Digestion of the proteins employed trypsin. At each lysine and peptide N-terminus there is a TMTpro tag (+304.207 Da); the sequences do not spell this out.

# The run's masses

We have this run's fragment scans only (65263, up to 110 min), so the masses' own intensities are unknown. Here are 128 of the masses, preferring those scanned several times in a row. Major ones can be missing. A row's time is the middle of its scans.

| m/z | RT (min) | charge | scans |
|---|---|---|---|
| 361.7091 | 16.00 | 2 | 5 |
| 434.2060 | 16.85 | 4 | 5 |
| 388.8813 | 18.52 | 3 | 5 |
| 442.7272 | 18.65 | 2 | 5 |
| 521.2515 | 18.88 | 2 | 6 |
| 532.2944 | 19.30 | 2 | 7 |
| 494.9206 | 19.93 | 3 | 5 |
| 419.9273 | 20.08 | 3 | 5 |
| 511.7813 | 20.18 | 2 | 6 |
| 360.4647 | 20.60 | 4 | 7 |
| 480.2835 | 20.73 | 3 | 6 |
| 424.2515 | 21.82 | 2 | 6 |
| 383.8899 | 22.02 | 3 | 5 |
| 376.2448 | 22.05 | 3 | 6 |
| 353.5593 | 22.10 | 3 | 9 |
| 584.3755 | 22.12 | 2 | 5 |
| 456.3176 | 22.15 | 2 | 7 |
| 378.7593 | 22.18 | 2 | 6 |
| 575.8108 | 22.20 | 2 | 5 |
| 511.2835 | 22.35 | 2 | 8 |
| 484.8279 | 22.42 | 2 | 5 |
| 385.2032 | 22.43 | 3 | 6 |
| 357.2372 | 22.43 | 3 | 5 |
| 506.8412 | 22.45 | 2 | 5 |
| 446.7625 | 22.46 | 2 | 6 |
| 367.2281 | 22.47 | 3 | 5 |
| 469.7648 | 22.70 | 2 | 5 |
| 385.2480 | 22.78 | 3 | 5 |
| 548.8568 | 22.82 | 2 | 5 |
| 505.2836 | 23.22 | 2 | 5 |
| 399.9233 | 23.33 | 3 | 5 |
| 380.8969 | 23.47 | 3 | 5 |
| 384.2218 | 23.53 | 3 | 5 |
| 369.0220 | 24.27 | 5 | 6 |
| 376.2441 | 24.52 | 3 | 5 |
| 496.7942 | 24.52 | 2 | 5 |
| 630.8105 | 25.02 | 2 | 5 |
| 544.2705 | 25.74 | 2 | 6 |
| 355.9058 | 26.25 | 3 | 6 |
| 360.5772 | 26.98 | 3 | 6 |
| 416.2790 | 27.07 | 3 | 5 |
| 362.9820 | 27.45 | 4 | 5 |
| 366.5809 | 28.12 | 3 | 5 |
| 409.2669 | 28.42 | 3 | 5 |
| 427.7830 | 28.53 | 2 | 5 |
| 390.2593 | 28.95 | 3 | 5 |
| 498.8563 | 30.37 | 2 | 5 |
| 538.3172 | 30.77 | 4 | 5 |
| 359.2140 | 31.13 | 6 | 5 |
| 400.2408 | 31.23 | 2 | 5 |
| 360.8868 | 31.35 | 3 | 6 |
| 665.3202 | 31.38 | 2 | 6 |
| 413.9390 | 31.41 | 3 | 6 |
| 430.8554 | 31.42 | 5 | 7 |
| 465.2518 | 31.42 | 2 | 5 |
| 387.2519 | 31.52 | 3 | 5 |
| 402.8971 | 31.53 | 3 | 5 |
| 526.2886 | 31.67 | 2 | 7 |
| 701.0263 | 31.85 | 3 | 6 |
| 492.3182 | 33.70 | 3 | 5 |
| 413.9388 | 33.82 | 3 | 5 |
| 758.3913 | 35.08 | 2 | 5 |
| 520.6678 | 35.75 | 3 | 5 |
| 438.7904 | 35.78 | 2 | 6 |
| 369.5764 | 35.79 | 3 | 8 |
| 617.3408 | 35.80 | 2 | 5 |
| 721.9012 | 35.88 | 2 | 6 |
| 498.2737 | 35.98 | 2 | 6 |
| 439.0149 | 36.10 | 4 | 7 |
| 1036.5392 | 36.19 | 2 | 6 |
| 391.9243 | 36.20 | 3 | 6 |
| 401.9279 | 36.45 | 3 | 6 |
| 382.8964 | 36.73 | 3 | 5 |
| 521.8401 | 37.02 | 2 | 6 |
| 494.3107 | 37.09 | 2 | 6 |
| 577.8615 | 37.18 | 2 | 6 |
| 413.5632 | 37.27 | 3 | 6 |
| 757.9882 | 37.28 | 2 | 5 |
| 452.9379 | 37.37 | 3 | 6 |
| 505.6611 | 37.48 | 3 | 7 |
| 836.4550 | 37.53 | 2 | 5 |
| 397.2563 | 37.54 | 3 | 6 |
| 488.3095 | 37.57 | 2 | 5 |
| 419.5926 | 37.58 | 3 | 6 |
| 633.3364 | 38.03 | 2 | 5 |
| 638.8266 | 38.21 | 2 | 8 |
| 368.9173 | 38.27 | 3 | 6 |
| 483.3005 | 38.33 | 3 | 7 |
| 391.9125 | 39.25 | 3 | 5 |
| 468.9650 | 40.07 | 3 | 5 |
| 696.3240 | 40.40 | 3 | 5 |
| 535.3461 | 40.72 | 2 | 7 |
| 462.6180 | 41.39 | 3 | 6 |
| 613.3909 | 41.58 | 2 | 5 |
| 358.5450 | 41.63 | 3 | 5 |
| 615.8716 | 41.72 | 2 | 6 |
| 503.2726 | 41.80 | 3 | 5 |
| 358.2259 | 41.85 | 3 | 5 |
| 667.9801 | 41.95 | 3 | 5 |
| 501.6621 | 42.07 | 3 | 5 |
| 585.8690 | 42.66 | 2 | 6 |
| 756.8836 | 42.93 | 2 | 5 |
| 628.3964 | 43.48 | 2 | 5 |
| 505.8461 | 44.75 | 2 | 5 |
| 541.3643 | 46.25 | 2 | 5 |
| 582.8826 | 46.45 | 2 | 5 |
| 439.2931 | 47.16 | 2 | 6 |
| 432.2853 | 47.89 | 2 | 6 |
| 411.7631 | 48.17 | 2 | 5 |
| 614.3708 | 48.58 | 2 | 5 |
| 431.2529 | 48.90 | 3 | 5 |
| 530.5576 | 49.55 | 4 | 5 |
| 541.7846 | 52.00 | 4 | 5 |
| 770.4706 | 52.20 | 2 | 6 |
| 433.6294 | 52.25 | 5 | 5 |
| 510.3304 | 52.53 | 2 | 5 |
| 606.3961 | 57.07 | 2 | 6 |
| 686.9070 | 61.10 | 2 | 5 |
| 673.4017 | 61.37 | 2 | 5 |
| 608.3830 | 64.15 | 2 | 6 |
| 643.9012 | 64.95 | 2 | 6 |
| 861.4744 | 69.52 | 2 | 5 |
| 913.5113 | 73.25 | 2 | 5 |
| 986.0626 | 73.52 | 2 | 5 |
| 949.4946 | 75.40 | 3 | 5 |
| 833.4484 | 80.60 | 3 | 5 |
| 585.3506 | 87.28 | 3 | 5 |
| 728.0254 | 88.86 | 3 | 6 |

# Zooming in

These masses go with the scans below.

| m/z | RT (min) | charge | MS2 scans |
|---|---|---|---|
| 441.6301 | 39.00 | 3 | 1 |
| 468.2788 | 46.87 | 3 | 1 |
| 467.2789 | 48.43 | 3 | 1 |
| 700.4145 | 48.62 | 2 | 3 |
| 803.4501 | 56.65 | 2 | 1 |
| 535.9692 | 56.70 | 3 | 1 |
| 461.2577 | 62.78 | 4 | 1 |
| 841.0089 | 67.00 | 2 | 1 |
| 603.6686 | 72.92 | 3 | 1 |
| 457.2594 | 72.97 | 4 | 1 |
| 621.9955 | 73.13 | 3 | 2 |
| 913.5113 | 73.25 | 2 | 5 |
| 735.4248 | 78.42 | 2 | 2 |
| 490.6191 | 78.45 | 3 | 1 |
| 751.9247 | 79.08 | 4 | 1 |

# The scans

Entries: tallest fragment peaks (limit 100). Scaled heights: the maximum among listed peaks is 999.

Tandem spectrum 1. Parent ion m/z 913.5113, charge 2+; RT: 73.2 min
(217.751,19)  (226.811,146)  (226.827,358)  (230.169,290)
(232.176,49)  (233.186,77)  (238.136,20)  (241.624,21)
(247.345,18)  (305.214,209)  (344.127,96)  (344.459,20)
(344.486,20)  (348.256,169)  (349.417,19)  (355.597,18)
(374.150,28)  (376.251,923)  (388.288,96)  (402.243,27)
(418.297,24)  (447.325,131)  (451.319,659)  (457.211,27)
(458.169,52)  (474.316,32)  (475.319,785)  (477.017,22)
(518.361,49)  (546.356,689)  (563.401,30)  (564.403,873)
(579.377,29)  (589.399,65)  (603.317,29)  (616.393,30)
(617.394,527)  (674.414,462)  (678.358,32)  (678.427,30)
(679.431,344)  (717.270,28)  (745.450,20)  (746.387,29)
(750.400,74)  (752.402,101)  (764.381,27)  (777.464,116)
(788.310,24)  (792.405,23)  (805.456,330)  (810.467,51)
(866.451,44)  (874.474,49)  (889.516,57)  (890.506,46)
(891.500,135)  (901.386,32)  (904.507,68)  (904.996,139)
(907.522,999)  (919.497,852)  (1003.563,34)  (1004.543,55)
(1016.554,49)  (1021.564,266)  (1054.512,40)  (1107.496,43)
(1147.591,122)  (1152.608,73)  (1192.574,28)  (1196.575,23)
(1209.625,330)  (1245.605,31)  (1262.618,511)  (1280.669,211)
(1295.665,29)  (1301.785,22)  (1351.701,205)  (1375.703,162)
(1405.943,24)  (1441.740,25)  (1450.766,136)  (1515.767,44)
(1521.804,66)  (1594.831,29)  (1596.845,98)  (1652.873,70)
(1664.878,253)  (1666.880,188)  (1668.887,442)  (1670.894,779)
Sequences that fit:
* AVAAGMNPMDLK | 0.99
Peaks accounted for:
ion	m/z
y1 +K	451.32
y2 +L	564.40
y3 +D	679.43
y4 +M	810.47
y5 +P	907.52
y6 +N	1021.56
y7 +M	1152.61
y8 +G	1209.63
y9 +A	1280.67
y10 +A	1351.70
y11 +V	1450.77
b1 +A	376.25
b2 +V	475.32
b3 +A	546.36
b4 +A	617.39
b5 +G	674.41
b6 +M	805.46
b7 +N	919.50
b8 +P	1016.55
b9 +M	1147.59
b10 +D	1262.62
b11 +L	1375.70
y5-H2O	889.52
y6-H2O	1003.56
y6-NH3	1004.54
a1	348.26
a2	447.33
a3	518.36
a4	589.40
a6	777.46
a7	891.50
p-H2O²⁺	904.51
p-NH3²⁺	905.00
internal PMD	344.13
internal AGMN	374.15
internal PMDL	457.21
internal NPMD	458.17
whole tag	305.21

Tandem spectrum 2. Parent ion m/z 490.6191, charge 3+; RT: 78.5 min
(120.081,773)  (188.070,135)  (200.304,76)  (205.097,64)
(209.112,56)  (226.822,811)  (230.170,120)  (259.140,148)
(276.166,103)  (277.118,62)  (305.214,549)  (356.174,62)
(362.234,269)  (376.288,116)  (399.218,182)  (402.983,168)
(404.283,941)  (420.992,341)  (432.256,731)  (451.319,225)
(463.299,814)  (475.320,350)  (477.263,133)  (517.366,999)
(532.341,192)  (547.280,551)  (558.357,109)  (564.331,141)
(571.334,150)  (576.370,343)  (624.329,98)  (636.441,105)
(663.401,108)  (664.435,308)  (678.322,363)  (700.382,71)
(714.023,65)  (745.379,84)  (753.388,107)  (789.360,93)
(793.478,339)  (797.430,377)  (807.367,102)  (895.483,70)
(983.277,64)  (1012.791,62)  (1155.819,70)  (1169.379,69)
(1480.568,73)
Sequences that fit:
* GLTPPELWPR | 0.90
Peaks accounted for:
ion	m/z
y4	571.33
y5 +E	700.38
y6 +P	797.43
y6²⁺	399.22
b1 +G	362.23
b2 +L	475.32
b3 +T	576.37
b3-H2O	558.36
whole tag	305.21

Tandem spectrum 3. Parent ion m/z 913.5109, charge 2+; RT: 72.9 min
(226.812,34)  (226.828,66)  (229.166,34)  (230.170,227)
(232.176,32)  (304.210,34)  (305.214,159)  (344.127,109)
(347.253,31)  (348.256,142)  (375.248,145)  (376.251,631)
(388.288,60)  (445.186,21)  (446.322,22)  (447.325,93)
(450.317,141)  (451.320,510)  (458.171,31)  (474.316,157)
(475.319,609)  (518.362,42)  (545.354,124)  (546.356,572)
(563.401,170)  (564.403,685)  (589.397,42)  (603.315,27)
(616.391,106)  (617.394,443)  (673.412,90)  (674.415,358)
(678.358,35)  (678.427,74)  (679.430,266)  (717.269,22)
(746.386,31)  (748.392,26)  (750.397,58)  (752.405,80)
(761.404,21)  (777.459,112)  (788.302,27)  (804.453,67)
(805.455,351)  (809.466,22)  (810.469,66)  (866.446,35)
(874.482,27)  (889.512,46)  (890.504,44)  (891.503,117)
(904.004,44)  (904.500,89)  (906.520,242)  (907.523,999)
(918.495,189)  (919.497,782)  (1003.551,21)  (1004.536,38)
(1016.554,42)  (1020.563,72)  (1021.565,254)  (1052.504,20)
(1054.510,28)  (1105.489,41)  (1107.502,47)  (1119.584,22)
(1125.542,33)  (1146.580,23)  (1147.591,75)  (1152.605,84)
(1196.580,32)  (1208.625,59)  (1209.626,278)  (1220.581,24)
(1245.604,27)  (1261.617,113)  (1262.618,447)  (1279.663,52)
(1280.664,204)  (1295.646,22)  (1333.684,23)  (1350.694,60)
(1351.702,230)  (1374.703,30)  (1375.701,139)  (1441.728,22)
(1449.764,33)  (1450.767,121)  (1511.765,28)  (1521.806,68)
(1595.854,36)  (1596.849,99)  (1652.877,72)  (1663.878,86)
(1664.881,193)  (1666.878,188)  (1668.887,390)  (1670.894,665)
Same precursor as scan 1 and at about the same time. The peaks in common include that scan's y4, y5, y6, y7, y8, y9, y10 and y11.
Sequences that fit:
* AVAAGMNPMDLK | 0.99
Peaks accounted for:
ion	m/z
y1 +K	451.32
y2 +L	564.40
y3 +D	679.43
y4 +M	810.47
y5 +P	907.52
y6 +N	1021.57
y7 +M	1152.61
y8 +G	1209.63
y9 +A	1280.66
y10 +A	1351.70
y11 +V	1450.77
b1 +A	376.25
b2 +V	475.32
b3 +A	546.36
b4 +A	617.39
b5 +G	674.42
b6 +M	805.46
b7 +N	919.50
b8 +P	1016.55
b9 +M	1147.59
b10 +D	1262.62
b11 +L	1375.70
y5-H2O	889.51
y5-NH3	890.50
y6-H2O	1003.55
y6-NH3	1004.54
y10-H2O	1333.68
a1	348.26
a2	447.33
a3	518.36
a4	589.40
a6	777.46
a7	891.50
p-H2O²⁺	904.50
internal PMD	344.13
internal NPMD	458.17
whole tag	305.21

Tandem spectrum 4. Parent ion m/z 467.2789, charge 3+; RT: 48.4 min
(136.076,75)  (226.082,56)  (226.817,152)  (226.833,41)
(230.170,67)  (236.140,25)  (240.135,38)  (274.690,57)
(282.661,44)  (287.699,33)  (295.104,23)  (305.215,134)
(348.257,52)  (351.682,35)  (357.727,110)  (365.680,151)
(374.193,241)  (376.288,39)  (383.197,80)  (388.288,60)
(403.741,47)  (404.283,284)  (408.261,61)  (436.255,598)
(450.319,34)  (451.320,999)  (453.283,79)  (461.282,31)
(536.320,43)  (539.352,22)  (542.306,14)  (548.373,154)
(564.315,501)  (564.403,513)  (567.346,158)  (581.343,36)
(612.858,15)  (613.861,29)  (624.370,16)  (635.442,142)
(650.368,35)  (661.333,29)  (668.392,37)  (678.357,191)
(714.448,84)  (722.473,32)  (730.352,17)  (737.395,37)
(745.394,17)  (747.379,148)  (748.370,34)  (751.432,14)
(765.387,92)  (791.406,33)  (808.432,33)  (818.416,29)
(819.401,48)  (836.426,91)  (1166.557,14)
Sequences that fit:
* MQNSALK | 0.99
Peaks accounted for:
ion	m/z
y1 +K	451.32
y2 +L	564.40
y3 +A	635.44
y4 +S	722.47
b1 +M	436.26
b2 +Q	564.32
b3 +N	678.36
b4 +S	765.39
b5 +A	836.43
b3-NH3	661.33
b4-H2O	747.38
b5-H2O	818.42
b5-NH3	819.40
a1	408.26
a2	536.32
a3	650.37
a4	737.40
a5	808.43
whole tag	305.22

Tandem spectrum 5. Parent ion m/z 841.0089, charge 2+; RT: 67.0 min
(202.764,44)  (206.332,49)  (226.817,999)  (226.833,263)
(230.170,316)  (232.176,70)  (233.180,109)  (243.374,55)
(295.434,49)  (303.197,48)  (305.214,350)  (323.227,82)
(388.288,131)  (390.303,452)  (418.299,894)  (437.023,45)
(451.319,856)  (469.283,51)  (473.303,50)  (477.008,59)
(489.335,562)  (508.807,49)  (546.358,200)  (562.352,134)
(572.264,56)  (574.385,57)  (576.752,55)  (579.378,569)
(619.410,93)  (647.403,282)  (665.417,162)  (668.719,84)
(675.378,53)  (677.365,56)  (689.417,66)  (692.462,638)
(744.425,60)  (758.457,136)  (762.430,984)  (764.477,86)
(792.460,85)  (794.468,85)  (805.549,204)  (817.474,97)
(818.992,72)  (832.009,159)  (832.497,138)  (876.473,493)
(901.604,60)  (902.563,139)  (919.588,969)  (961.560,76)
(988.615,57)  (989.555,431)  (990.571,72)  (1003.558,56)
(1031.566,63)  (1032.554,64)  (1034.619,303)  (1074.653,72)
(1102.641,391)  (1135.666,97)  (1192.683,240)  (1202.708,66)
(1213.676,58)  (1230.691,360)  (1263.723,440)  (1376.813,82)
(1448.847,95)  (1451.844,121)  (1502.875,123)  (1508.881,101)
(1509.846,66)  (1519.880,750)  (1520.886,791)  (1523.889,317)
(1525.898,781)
Sequences that fit:
* LAGTN[+0.9840]NILQK | 0.99
Peaks accounted for:
ion	m/z
y1 +K	451.32
y2 +Q	579.38
y3 +L	692.46
y4 +I	805.55
y5 +N	919.59
y6 +N[+0.9840]	1034.62
y7 +T	1135.67
y8 +G	1192.68
y9 +A	1263.72
b1 +L	418.30
b2 +A	489.34
b3 +G	546.36
b4 +T	647.40
b5 +N[+0.9840]	762.43
b6 +N	876.47
b7 +I	989.56
b8 +L	1102.64
b9 +Q	1230.69
y2-NH3	562.35
y5-NH3	902.56
b5-H2O	744.43
b9-NH3	1213.68
a1	390.30
a4	619.41
a7	961.56
a8	1074.65
a9	1202.71
p-H2O²⁺	832.01
p-NH3²⁺	832.50
whole tag	305.21

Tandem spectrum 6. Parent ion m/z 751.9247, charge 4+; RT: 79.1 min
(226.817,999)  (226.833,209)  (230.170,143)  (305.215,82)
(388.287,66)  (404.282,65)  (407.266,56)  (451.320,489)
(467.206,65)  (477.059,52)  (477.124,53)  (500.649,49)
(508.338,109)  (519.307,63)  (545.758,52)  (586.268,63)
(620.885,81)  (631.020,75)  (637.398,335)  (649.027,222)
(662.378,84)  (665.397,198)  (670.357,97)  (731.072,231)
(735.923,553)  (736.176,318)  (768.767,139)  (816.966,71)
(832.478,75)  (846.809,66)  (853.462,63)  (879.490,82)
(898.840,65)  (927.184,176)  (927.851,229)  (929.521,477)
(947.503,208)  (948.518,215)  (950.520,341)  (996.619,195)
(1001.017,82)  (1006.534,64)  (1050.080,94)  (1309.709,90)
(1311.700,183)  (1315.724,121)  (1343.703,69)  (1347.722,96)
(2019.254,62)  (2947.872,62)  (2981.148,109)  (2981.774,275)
Sequences that fit:
* VDVVDDKRNPM[+15.9949]DFVLWK | 0.90
Peaks accounted for:
ion	m/z
y1 +K	451.32
y2 +W	637.40
y5 +FVL	996.62
b1 +V	404.28
b2 +D	519.31
b5 +VVD	832.48
b6 +D	947.50
b12³⁺	670.36
b9-NH3²⁺	816.97
p-CH4SO⁴⁺	735.92
whole tag	305.22
p-CH4SO⁴⁺ iso1	736.18

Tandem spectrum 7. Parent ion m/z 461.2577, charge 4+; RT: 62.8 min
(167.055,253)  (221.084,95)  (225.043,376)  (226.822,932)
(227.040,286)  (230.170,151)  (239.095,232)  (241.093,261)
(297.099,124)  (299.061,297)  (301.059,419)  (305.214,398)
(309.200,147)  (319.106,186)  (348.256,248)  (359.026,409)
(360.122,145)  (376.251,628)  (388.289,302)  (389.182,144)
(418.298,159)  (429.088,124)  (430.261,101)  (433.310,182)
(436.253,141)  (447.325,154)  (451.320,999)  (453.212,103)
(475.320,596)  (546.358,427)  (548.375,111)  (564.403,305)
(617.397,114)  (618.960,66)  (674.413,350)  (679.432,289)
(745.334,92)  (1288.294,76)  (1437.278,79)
Against scan 1, this peptide measures about 15.99 Da heavier. The peaks in common include that scan's b1, b2, b3, b4, b5, y1, y2 and y3.
Sequences that fit:
* AVAAGMNPM[+15.9949]DLK | 0.60
* AVAAGM[+15.9949]NPMDLK | 0.40
Too few site-determining ions to place the modification firmly.
Peaks accounted for (first sequence):
ion	m/z
y1 +K	451.32
y2 +L	564.40
y3 +D	679.43
b1 +A	376.25
b2 +V	475.32
b3 +A	546.36
b4 +A	617.40
b5 +G	674.41
y1-H2O	433.31
a1	348.26
a2	447.33
internal PM[+15.9949]D	360.12
whole tag	305.21

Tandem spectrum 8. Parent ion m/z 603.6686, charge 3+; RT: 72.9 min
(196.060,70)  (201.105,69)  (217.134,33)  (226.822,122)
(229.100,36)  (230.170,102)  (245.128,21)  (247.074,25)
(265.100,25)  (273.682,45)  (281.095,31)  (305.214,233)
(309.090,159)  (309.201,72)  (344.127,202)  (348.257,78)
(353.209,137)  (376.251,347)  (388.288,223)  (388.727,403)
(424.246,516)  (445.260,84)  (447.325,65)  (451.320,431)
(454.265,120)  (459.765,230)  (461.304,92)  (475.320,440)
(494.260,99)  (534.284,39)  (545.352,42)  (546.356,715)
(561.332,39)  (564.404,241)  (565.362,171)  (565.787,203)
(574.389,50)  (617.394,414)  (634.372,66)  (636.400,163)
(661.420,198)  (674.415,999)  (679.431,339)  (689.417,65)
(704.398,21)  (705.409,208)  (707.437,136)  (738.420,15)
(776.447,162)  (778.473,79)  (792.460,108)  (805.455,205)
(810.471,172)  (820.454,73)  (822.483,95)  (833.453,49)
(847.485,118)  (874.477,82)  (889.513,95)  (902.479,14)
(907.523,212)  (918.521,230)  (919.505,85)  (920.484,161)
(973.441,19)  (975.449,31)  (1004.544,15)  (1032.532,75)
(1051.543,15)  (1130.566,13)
Against scan 3, the neutral mass is about 17.02 Da lighter. The peaks in common include scan 3's b4, b5, b6, y1, y2, y3, y4 and y5. Moved by the same mass: scan 3's b7 to 902.48, b9 to 1130.57, y6 to 1004.54.
Sequences that fit:
* AVAAGMN[-17.0265]PMDLK | 0.90
Peaks accounted for:
ion	m/z
y1 +K	451.32
y2 +L	564.40
y3 +D	679.43
y4 +M	810.47
y5 +P	907.52
y5²⁺	454.27
y6 +N[-17.0265]	1004.54
b1 +A	376.25
b2 +V	475.32
b3 +A	546.36
b4 +A	617.39
b5 +G	674.42
b6 +M	805.46
b7 +N[-17.0265]	902.48
b9 +PM	1130.57
y3-H2O	661.42
y4-H2O	792.46
y5-H2O	889.51
y5-H2O²⁺	445.26
y6-NH3²⁺	494.26
a1	348.26
a2	447.33
a7	874.48
internal PM-CO	201.11
internal PM	229.10
internal MD	247.07
internal PMD	344.13
whole tag	305.21

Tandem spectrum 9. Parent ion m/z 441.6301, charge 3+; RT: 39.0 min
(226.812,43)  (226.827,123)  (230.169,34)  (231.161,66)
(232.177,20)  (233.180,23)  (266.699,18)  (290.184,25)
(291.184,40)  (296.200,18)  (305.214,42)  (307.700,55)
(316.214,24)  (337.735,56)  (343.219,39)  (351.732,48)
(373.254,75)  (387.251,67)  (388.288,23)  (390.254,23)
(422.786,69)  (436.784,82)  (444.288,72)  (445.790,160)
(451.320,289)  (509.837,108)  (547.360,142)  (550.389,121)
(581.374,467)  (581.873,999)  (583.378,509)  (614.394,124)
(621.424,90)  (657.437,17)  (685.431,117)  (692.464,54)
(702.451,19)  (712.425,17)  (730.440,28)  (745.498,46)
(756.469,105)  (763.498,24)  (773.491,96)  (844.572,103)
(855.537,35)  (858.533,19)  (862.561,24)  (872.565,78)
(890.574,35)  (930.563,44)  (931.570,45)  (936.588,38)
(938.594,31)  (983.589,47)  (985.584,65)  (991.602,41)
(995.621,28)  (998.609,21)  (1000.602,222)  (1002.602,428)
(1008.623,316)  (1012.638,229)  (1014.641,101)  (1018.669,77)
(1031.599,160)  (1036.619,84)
Sequences that fit:
* RVAAAVK | 0.99
Peaks accounted for:
ion	m/z
y1 +K	451.32
y2 +V	550.39
y3 +A	621.42
y4 +A	692.46
y5 +A	763.50
y6 +V	862.56
b1²⁺ +R	231.16
b3²⁺ +VA	316.21
b4 +A	702.45
b4²⁺	351.73
b5 +A	773.49
b5²⁺	387.25
b6 +V	872.57
b6²⁺	436.78
b3-NH3	614.39
b3-NH3²⁺	307.70
b4-NH3	685.43
b4-NH3²⁺	343.22
b5-NH3	756.47
b6-NH3	855.54
a5	745.50
a6	844.57
whole tag	305.21

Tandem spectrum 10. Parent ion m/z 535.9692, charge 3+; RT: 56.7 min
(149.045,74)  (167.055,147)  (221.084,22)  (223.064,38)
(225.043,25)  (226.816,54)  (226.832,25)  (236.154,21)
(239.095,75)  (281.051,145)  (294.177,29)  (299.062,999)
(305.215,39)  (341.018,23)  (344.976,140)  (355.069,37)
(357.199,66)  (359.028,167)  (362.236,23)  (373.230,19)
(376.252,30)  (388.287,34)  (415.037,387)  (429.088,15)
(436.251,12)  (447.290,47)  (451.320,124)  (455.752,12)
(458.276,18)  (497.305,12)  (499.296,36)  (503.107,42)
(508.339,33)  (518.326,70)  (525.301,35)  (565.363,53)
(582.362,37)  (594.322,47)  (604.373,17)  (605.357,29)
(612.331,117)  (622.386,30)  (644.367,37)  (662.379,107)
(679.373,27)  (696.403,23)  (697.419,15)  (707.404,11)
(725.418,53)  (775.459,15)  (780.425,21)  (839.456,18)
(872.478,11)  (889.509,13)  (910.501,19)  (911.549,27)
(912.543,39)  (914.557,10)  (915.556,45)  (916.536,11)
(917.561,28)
Sequences that fit:
* GYSLNANMK | 0.90
Peaks accounted for:
ion	m/z
y1 +K	451.32
y2 +M	582.36
y3 +N	696.40
b1 +G	362.24
b2 +Y	525.30
b3 +S	612.33
b4 +L	725.42
b5 +N	839.46
b6 +A	910.50
y3-NH3	679.37
b3-H2O	594.32
b4-H2O	707.40
a2	497.31
a4	697.42
whole tag	305.22

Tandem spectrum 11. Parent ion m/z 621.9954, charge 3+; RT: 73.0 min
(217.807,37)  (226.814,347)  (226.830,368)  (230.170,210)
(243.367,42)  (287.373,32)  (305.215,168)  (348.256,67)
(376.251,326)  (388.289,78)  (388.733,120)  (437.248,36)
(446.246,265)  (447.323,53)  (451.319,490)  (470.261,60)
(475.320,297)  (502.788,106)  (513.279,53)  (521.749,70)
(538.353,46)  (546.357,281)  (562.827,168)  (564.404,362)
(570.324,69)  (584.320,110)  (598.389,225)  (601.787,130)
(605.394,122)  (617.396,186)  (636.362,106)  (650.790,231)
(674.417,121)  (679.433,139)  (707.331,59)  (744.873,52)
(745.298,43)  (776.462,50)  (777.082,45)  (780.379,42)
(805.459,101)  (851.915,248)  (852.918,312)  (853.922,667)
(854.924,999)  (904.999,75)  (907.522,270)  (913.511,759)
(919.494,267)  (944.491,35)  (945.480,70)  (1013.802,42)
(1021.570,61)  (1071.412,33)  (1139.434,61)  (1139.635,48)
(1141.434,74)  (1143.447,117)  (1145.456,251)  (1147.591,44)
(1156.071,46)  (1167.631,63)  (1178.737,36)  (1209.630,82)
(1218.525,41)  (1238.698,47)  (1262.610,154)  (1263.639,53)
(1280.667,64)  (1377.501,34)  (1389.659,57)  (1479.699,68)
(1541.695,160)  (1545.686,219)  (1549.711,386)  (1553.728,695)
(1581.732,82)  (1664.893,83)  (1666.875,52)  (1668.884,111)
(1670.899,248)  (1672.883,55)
Relative to scan 1, this peptide measures about 37.96 Da heavier. Recurring here: scan 1's b3, b4, b5, b6, b7, b9, y1 and y2. Shifted by that mass: scan 1's y5 to 945.48, y10 to 1389.66.
Sequences that fit:
* AVAAGMNPMDLK and a potassium ion in place of a proton (+37.956 Da), position not fixed by the fragments | 0.90
Peaks accounted for:
ion	m/z
y1 +K	451.32
y2 +L	564.40
y5 +PMD[+37.9559]	945.48
y10	1389.66
y11²⁺ +V	744.87
b1 +A	376.25
b2 +V	475.32
b3 +A	546.36
b4 +A	617.40
b5 +G	674.42
b6 +M	805.46
b7 +N	919.49
b9 +PM	1147.59
y6-NH3²⁺	521.75
a1	348.26
a2	447.32
whole tag	305.22

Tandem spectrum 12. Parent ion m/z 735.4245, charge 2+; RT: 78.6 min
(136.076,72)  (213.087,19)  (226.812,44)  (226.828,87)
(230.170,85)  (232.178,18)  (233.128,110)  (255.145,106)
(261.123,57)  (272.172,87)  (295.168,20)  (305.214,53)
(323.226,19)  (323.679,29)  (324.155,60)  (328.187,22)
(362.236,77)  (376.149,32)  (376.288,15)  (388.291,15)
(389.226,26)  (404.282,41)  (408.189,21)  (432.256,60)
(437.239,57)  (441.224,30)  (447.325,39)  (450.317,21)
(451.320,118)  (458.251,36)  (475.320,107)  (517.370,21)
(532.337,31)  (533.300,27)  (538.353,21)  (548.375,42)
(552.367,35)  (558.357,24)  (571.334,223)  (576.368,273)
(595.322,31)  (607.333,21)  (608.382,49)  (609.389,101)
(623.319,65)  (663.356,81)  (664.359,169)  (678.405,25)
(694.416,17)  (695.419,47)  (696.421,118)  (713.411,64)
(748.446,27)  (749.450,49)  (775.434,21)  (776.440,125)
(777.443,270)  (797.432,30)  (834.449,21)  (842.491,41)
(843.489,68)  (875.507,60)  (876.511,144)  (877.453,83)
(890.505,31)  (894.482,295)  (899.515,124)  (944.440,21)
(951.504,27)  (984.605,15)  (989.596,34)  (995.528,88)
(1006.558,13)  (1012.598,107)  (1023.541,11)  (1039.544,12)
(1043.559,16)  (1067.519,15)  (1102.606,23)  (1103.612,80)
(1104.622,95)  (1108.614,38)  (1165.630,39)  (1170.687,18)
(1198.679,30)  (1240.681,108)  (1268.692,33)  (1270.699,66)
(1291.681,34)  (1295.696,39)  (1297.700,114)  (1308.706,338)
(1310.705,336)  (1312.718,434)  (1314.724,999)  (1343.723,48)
Same neutral mass as scan 2, in a different charge state and at about the same time. The peaks in common include scan 2's b1, b2, b3, y4 and y6.
Sequences that fit:
* GLTPPELWPR | 0.99
Peaks accounted for:
ion	m/z
y2 +PR	272.17
y3 +W	458.25
y4 +L	571.33
y6 +PE	797.43
y7 +P	894.48
y8 +T	995.53
y9 +L	1108.61
b1 +G	362.24
b2 +L	475.32
b3 +T	576.37
b6 +PPE	899.52
b7 +L	1012.60
b8 +W	1198.68
y2-NH3	255.15
y3-NH3	441.22
y7-NH3	877.45
b3-H2O	558.36
a2	447.33
a3	548.38
a7	984.61
a8	1170.69
internal PPE	324.16
internal PPEL	437.24
internal PPELW	623.32
whole tag	305.21
Another precursor seems to contribute: SNTGLVIDPYFSGTK/3 at m/z 736.41, with y1 451.32, y2 552.37, b3 607.33, y3 609.39, b4 664.36, y4 696.42, b5 777.44, y5 843.49, b6 876.51, b7 989.60, y6 1006.56, y7 1103.61, b8 1104.62

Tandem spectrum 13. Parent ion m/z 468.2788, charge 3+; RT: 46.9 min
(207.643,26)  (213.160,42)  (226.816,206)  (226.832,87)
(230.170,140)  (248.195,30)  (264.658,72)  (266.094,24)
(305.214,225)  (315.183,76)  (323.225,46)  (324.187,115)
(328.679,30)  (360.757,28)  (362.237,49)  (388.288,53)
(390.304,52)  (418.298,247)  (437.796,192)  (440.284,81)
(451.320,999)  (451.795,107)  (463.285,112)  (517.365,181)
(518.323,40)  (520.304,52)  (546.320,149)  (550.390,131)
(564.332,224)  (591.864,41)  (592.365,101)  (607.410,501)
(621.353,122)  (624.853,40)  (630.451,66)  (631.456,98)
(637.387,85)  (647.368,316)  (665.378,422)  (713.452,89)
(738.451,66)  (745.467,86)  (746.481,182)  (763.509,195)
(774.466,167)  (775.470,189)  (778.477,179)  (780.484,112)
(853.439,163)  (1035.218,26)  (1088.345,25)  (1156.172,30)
Sequences that fit:
* GTTTMGVK | 0.99
Peaks accounted for:
ion	m/z
y1 +K	451.32
y2 +V	550.39
y3 +G	607.41
y4 +M	738.45
b1 +G	362.24
b2 +T	463.29
b3 +T	564.33
b4 +T	665.38
b6 +MG	853.44
b3-H2O	546.32
b4-H2O	647.37
a4	637.39
whole tag	305.21

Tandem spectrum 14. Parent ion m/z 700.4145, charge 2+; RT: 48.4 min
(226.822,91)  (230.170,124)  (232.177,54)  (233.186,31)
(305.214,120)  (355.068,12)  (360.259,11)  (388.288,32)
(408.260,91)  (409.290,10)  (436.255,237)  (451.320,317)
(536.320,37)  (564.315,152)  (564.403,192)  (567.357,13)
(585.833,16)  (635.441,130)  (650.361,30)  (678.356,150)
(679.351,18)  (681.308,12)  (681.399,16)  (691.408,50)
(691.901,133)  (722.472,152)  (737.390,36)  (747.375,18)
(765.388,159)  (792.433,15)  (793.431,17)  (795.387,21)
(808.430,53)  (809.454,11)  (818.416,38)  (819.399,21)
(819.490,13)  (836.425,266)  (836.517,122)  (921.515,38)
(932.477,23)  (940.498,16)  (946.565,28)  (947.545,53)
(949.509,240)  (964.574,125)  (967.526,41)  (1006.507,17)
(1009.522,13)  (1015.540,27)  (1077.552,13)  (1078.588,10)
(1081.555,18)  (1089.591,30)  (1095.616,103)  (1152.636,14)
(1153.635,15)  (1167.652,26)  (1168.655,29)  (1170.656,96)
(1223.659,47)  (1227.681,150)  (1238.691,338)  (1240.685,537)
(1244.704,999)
The same neutral mass as scan 4, in a different charge state and at about the same time. Shared peaks include that scan's b2, b3, b4, b5, y1, y2, y3 and y4.
Sequences that fit:
* MQNSALK | 0.99
Peaks accounted for:
ion	m/z
y1 +K	451.32
y2 +L	564.40
y3 +A	635.44
y4 +S	722.47
y5 +N	836.52
y6 +Q	964.57
b1 +M	436.26
b2 +Q	564.32
b3 +N	678.36
b4 +S	765.39
b5 +A	836.43
b6 +L	949.51
y5-NH3	819.49
y6-H2O	946.57
y6-NH3	947.55
b4-H2O	747.38
b5-H2O	818.42
b5-NH3	819.40
b6-NH3	932.48
a1	408.26
a2	536.32
a3	650.36
a4	737.39
a5	808.43
a6	921.52
p-H2O²⁺	691.41
p-NH3²⁺	691.90
whole tag	305.21

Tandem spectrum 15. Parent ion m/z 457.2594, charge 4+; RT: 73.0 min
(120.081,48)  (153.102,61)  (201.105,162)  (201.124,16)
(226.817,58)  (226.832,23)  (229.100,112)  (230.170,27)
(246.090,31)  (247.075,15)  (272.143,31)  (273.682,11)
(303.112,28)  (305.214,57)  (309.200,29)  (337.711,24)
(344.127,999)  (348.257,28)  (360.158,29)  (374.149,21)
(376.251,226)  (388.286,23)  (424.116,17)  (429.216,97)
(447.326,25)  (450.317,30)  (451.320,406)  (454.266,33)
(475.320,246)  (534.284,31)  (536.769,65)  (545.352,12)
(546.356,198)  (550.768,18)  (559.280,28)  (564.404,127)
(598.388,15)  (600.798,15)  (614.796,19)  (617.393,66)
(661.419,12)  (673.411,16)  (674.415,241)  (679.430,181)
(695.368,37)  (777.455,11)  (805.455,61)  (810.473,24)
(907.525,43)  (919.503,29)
Same neutral mass as scan 1, in a different charge state and at about the same time. Recurring here: that scan's b5, b6, b7, y1, y2, y3, y4 and y5.
Sequences that fit:
* AVAAGMNPMDLK | 0.99
Peaks accounted for:
ion	m/z
y1 +K	451.32
y2 +L	564.40
y3 +D	679.43
y4 +M	810.47
y5 +P	907.53
y5²⁺	454.27
b1 +A	376.25
b2 +V	475.32
b3 +A	546.36
b4 +A	617.39
b5 +G	674.42
b6 +M	805.46
b7 +N	919.50
y3-H2O	661.42
a1	348.26
a2	447.33
a6	777.46
internal PM-CO	201.11
internal PM	229.10
internal MN	246.09
internal MD	247.08
internal GMN	303.11
internal PMD	344.13
internal MDL	360.16
internal AGMN	374.15
whole tag	305.21

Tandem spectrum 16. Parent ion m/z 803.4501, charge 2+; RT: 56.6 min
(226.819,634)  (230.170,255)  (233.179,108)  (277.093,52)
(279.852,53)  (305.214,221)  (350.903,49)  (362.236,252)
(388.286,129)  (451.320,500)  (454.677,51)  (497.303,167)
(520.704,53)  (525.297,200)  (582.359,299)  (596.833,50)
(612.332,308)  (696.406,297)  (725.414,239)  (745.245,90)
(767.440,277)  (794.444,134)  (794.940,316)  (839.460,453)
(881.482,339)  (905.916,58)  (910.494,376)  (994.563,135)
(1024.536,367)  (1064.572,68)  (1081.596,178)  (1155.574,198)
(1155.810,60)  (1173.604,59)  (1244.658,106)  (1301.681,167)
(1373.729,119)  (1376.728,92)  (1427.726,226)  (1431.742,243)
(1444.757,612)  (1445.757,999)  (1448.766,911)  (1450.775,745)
Same neutral mass as scan 10, at another charge and at about the same time. Shared peaks include that scan's b2, b3, b4, b5, b6, y1, y2 and y3.
Sequences that fit:
* GYSLNANMK | 0.99
Peaks accounted for:
ion	m/z
y1 +K	451.32
y2 +M	582.36
y3 +N	696.41
y4 +A	767.44
y5 +N	881.48
y6 +L	994.56
y7 +S	1081.60
y8 +Y	1244.66
b1 +G	362.24
b2 +Y	525.30
b3 +S	612.33
b4 +L	725.41
b5 +N	839.46
b6 +A	910.49
b7 +N	1024.54
b8 +M	1155.57
y7-NH3	1064.57
a2	497.30
p-H2O²⁺	794.44
p-NH3²⁺	794.94
whole tag	305.21

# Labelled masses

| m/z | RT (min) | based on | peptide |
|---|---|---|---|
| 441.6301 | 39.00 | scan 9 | RVAAAVK |
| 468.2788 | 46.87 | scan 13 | GTTTMGVK |
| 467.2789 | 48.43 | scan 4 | MQNSALK |
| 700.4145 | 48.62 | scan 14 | MQNSALK |
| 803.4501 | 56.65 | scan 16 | GYSLNANMK |
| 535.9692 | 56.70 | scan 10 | GYSLNANMK |
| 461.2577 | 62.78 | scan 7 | AVAAGMNPM[+15.9949]DLK (site uncertain) |
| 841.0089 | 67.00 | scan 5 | LAGTN[+0.9840]NILQK |
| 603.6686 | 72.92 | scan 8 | AVAAGMN[-17.0265]PMDLK |
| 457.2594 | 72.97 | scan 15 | AVAAGMNPMDLK |
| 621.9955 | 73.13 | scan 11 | AVAAGMNPMDLK with a potassium ion in place of a proton (+37.956 Da) (unlocalised) |
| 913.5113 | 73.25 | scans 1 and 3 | AVAAGMNPMDLK |
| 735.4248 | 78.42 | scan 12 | GLTPPELWPR |
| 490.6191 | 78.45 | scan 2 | GLTPPELWPR |
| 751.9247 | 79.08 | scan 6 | VDVVDDKRNPM[+15.9949]DFVLWK |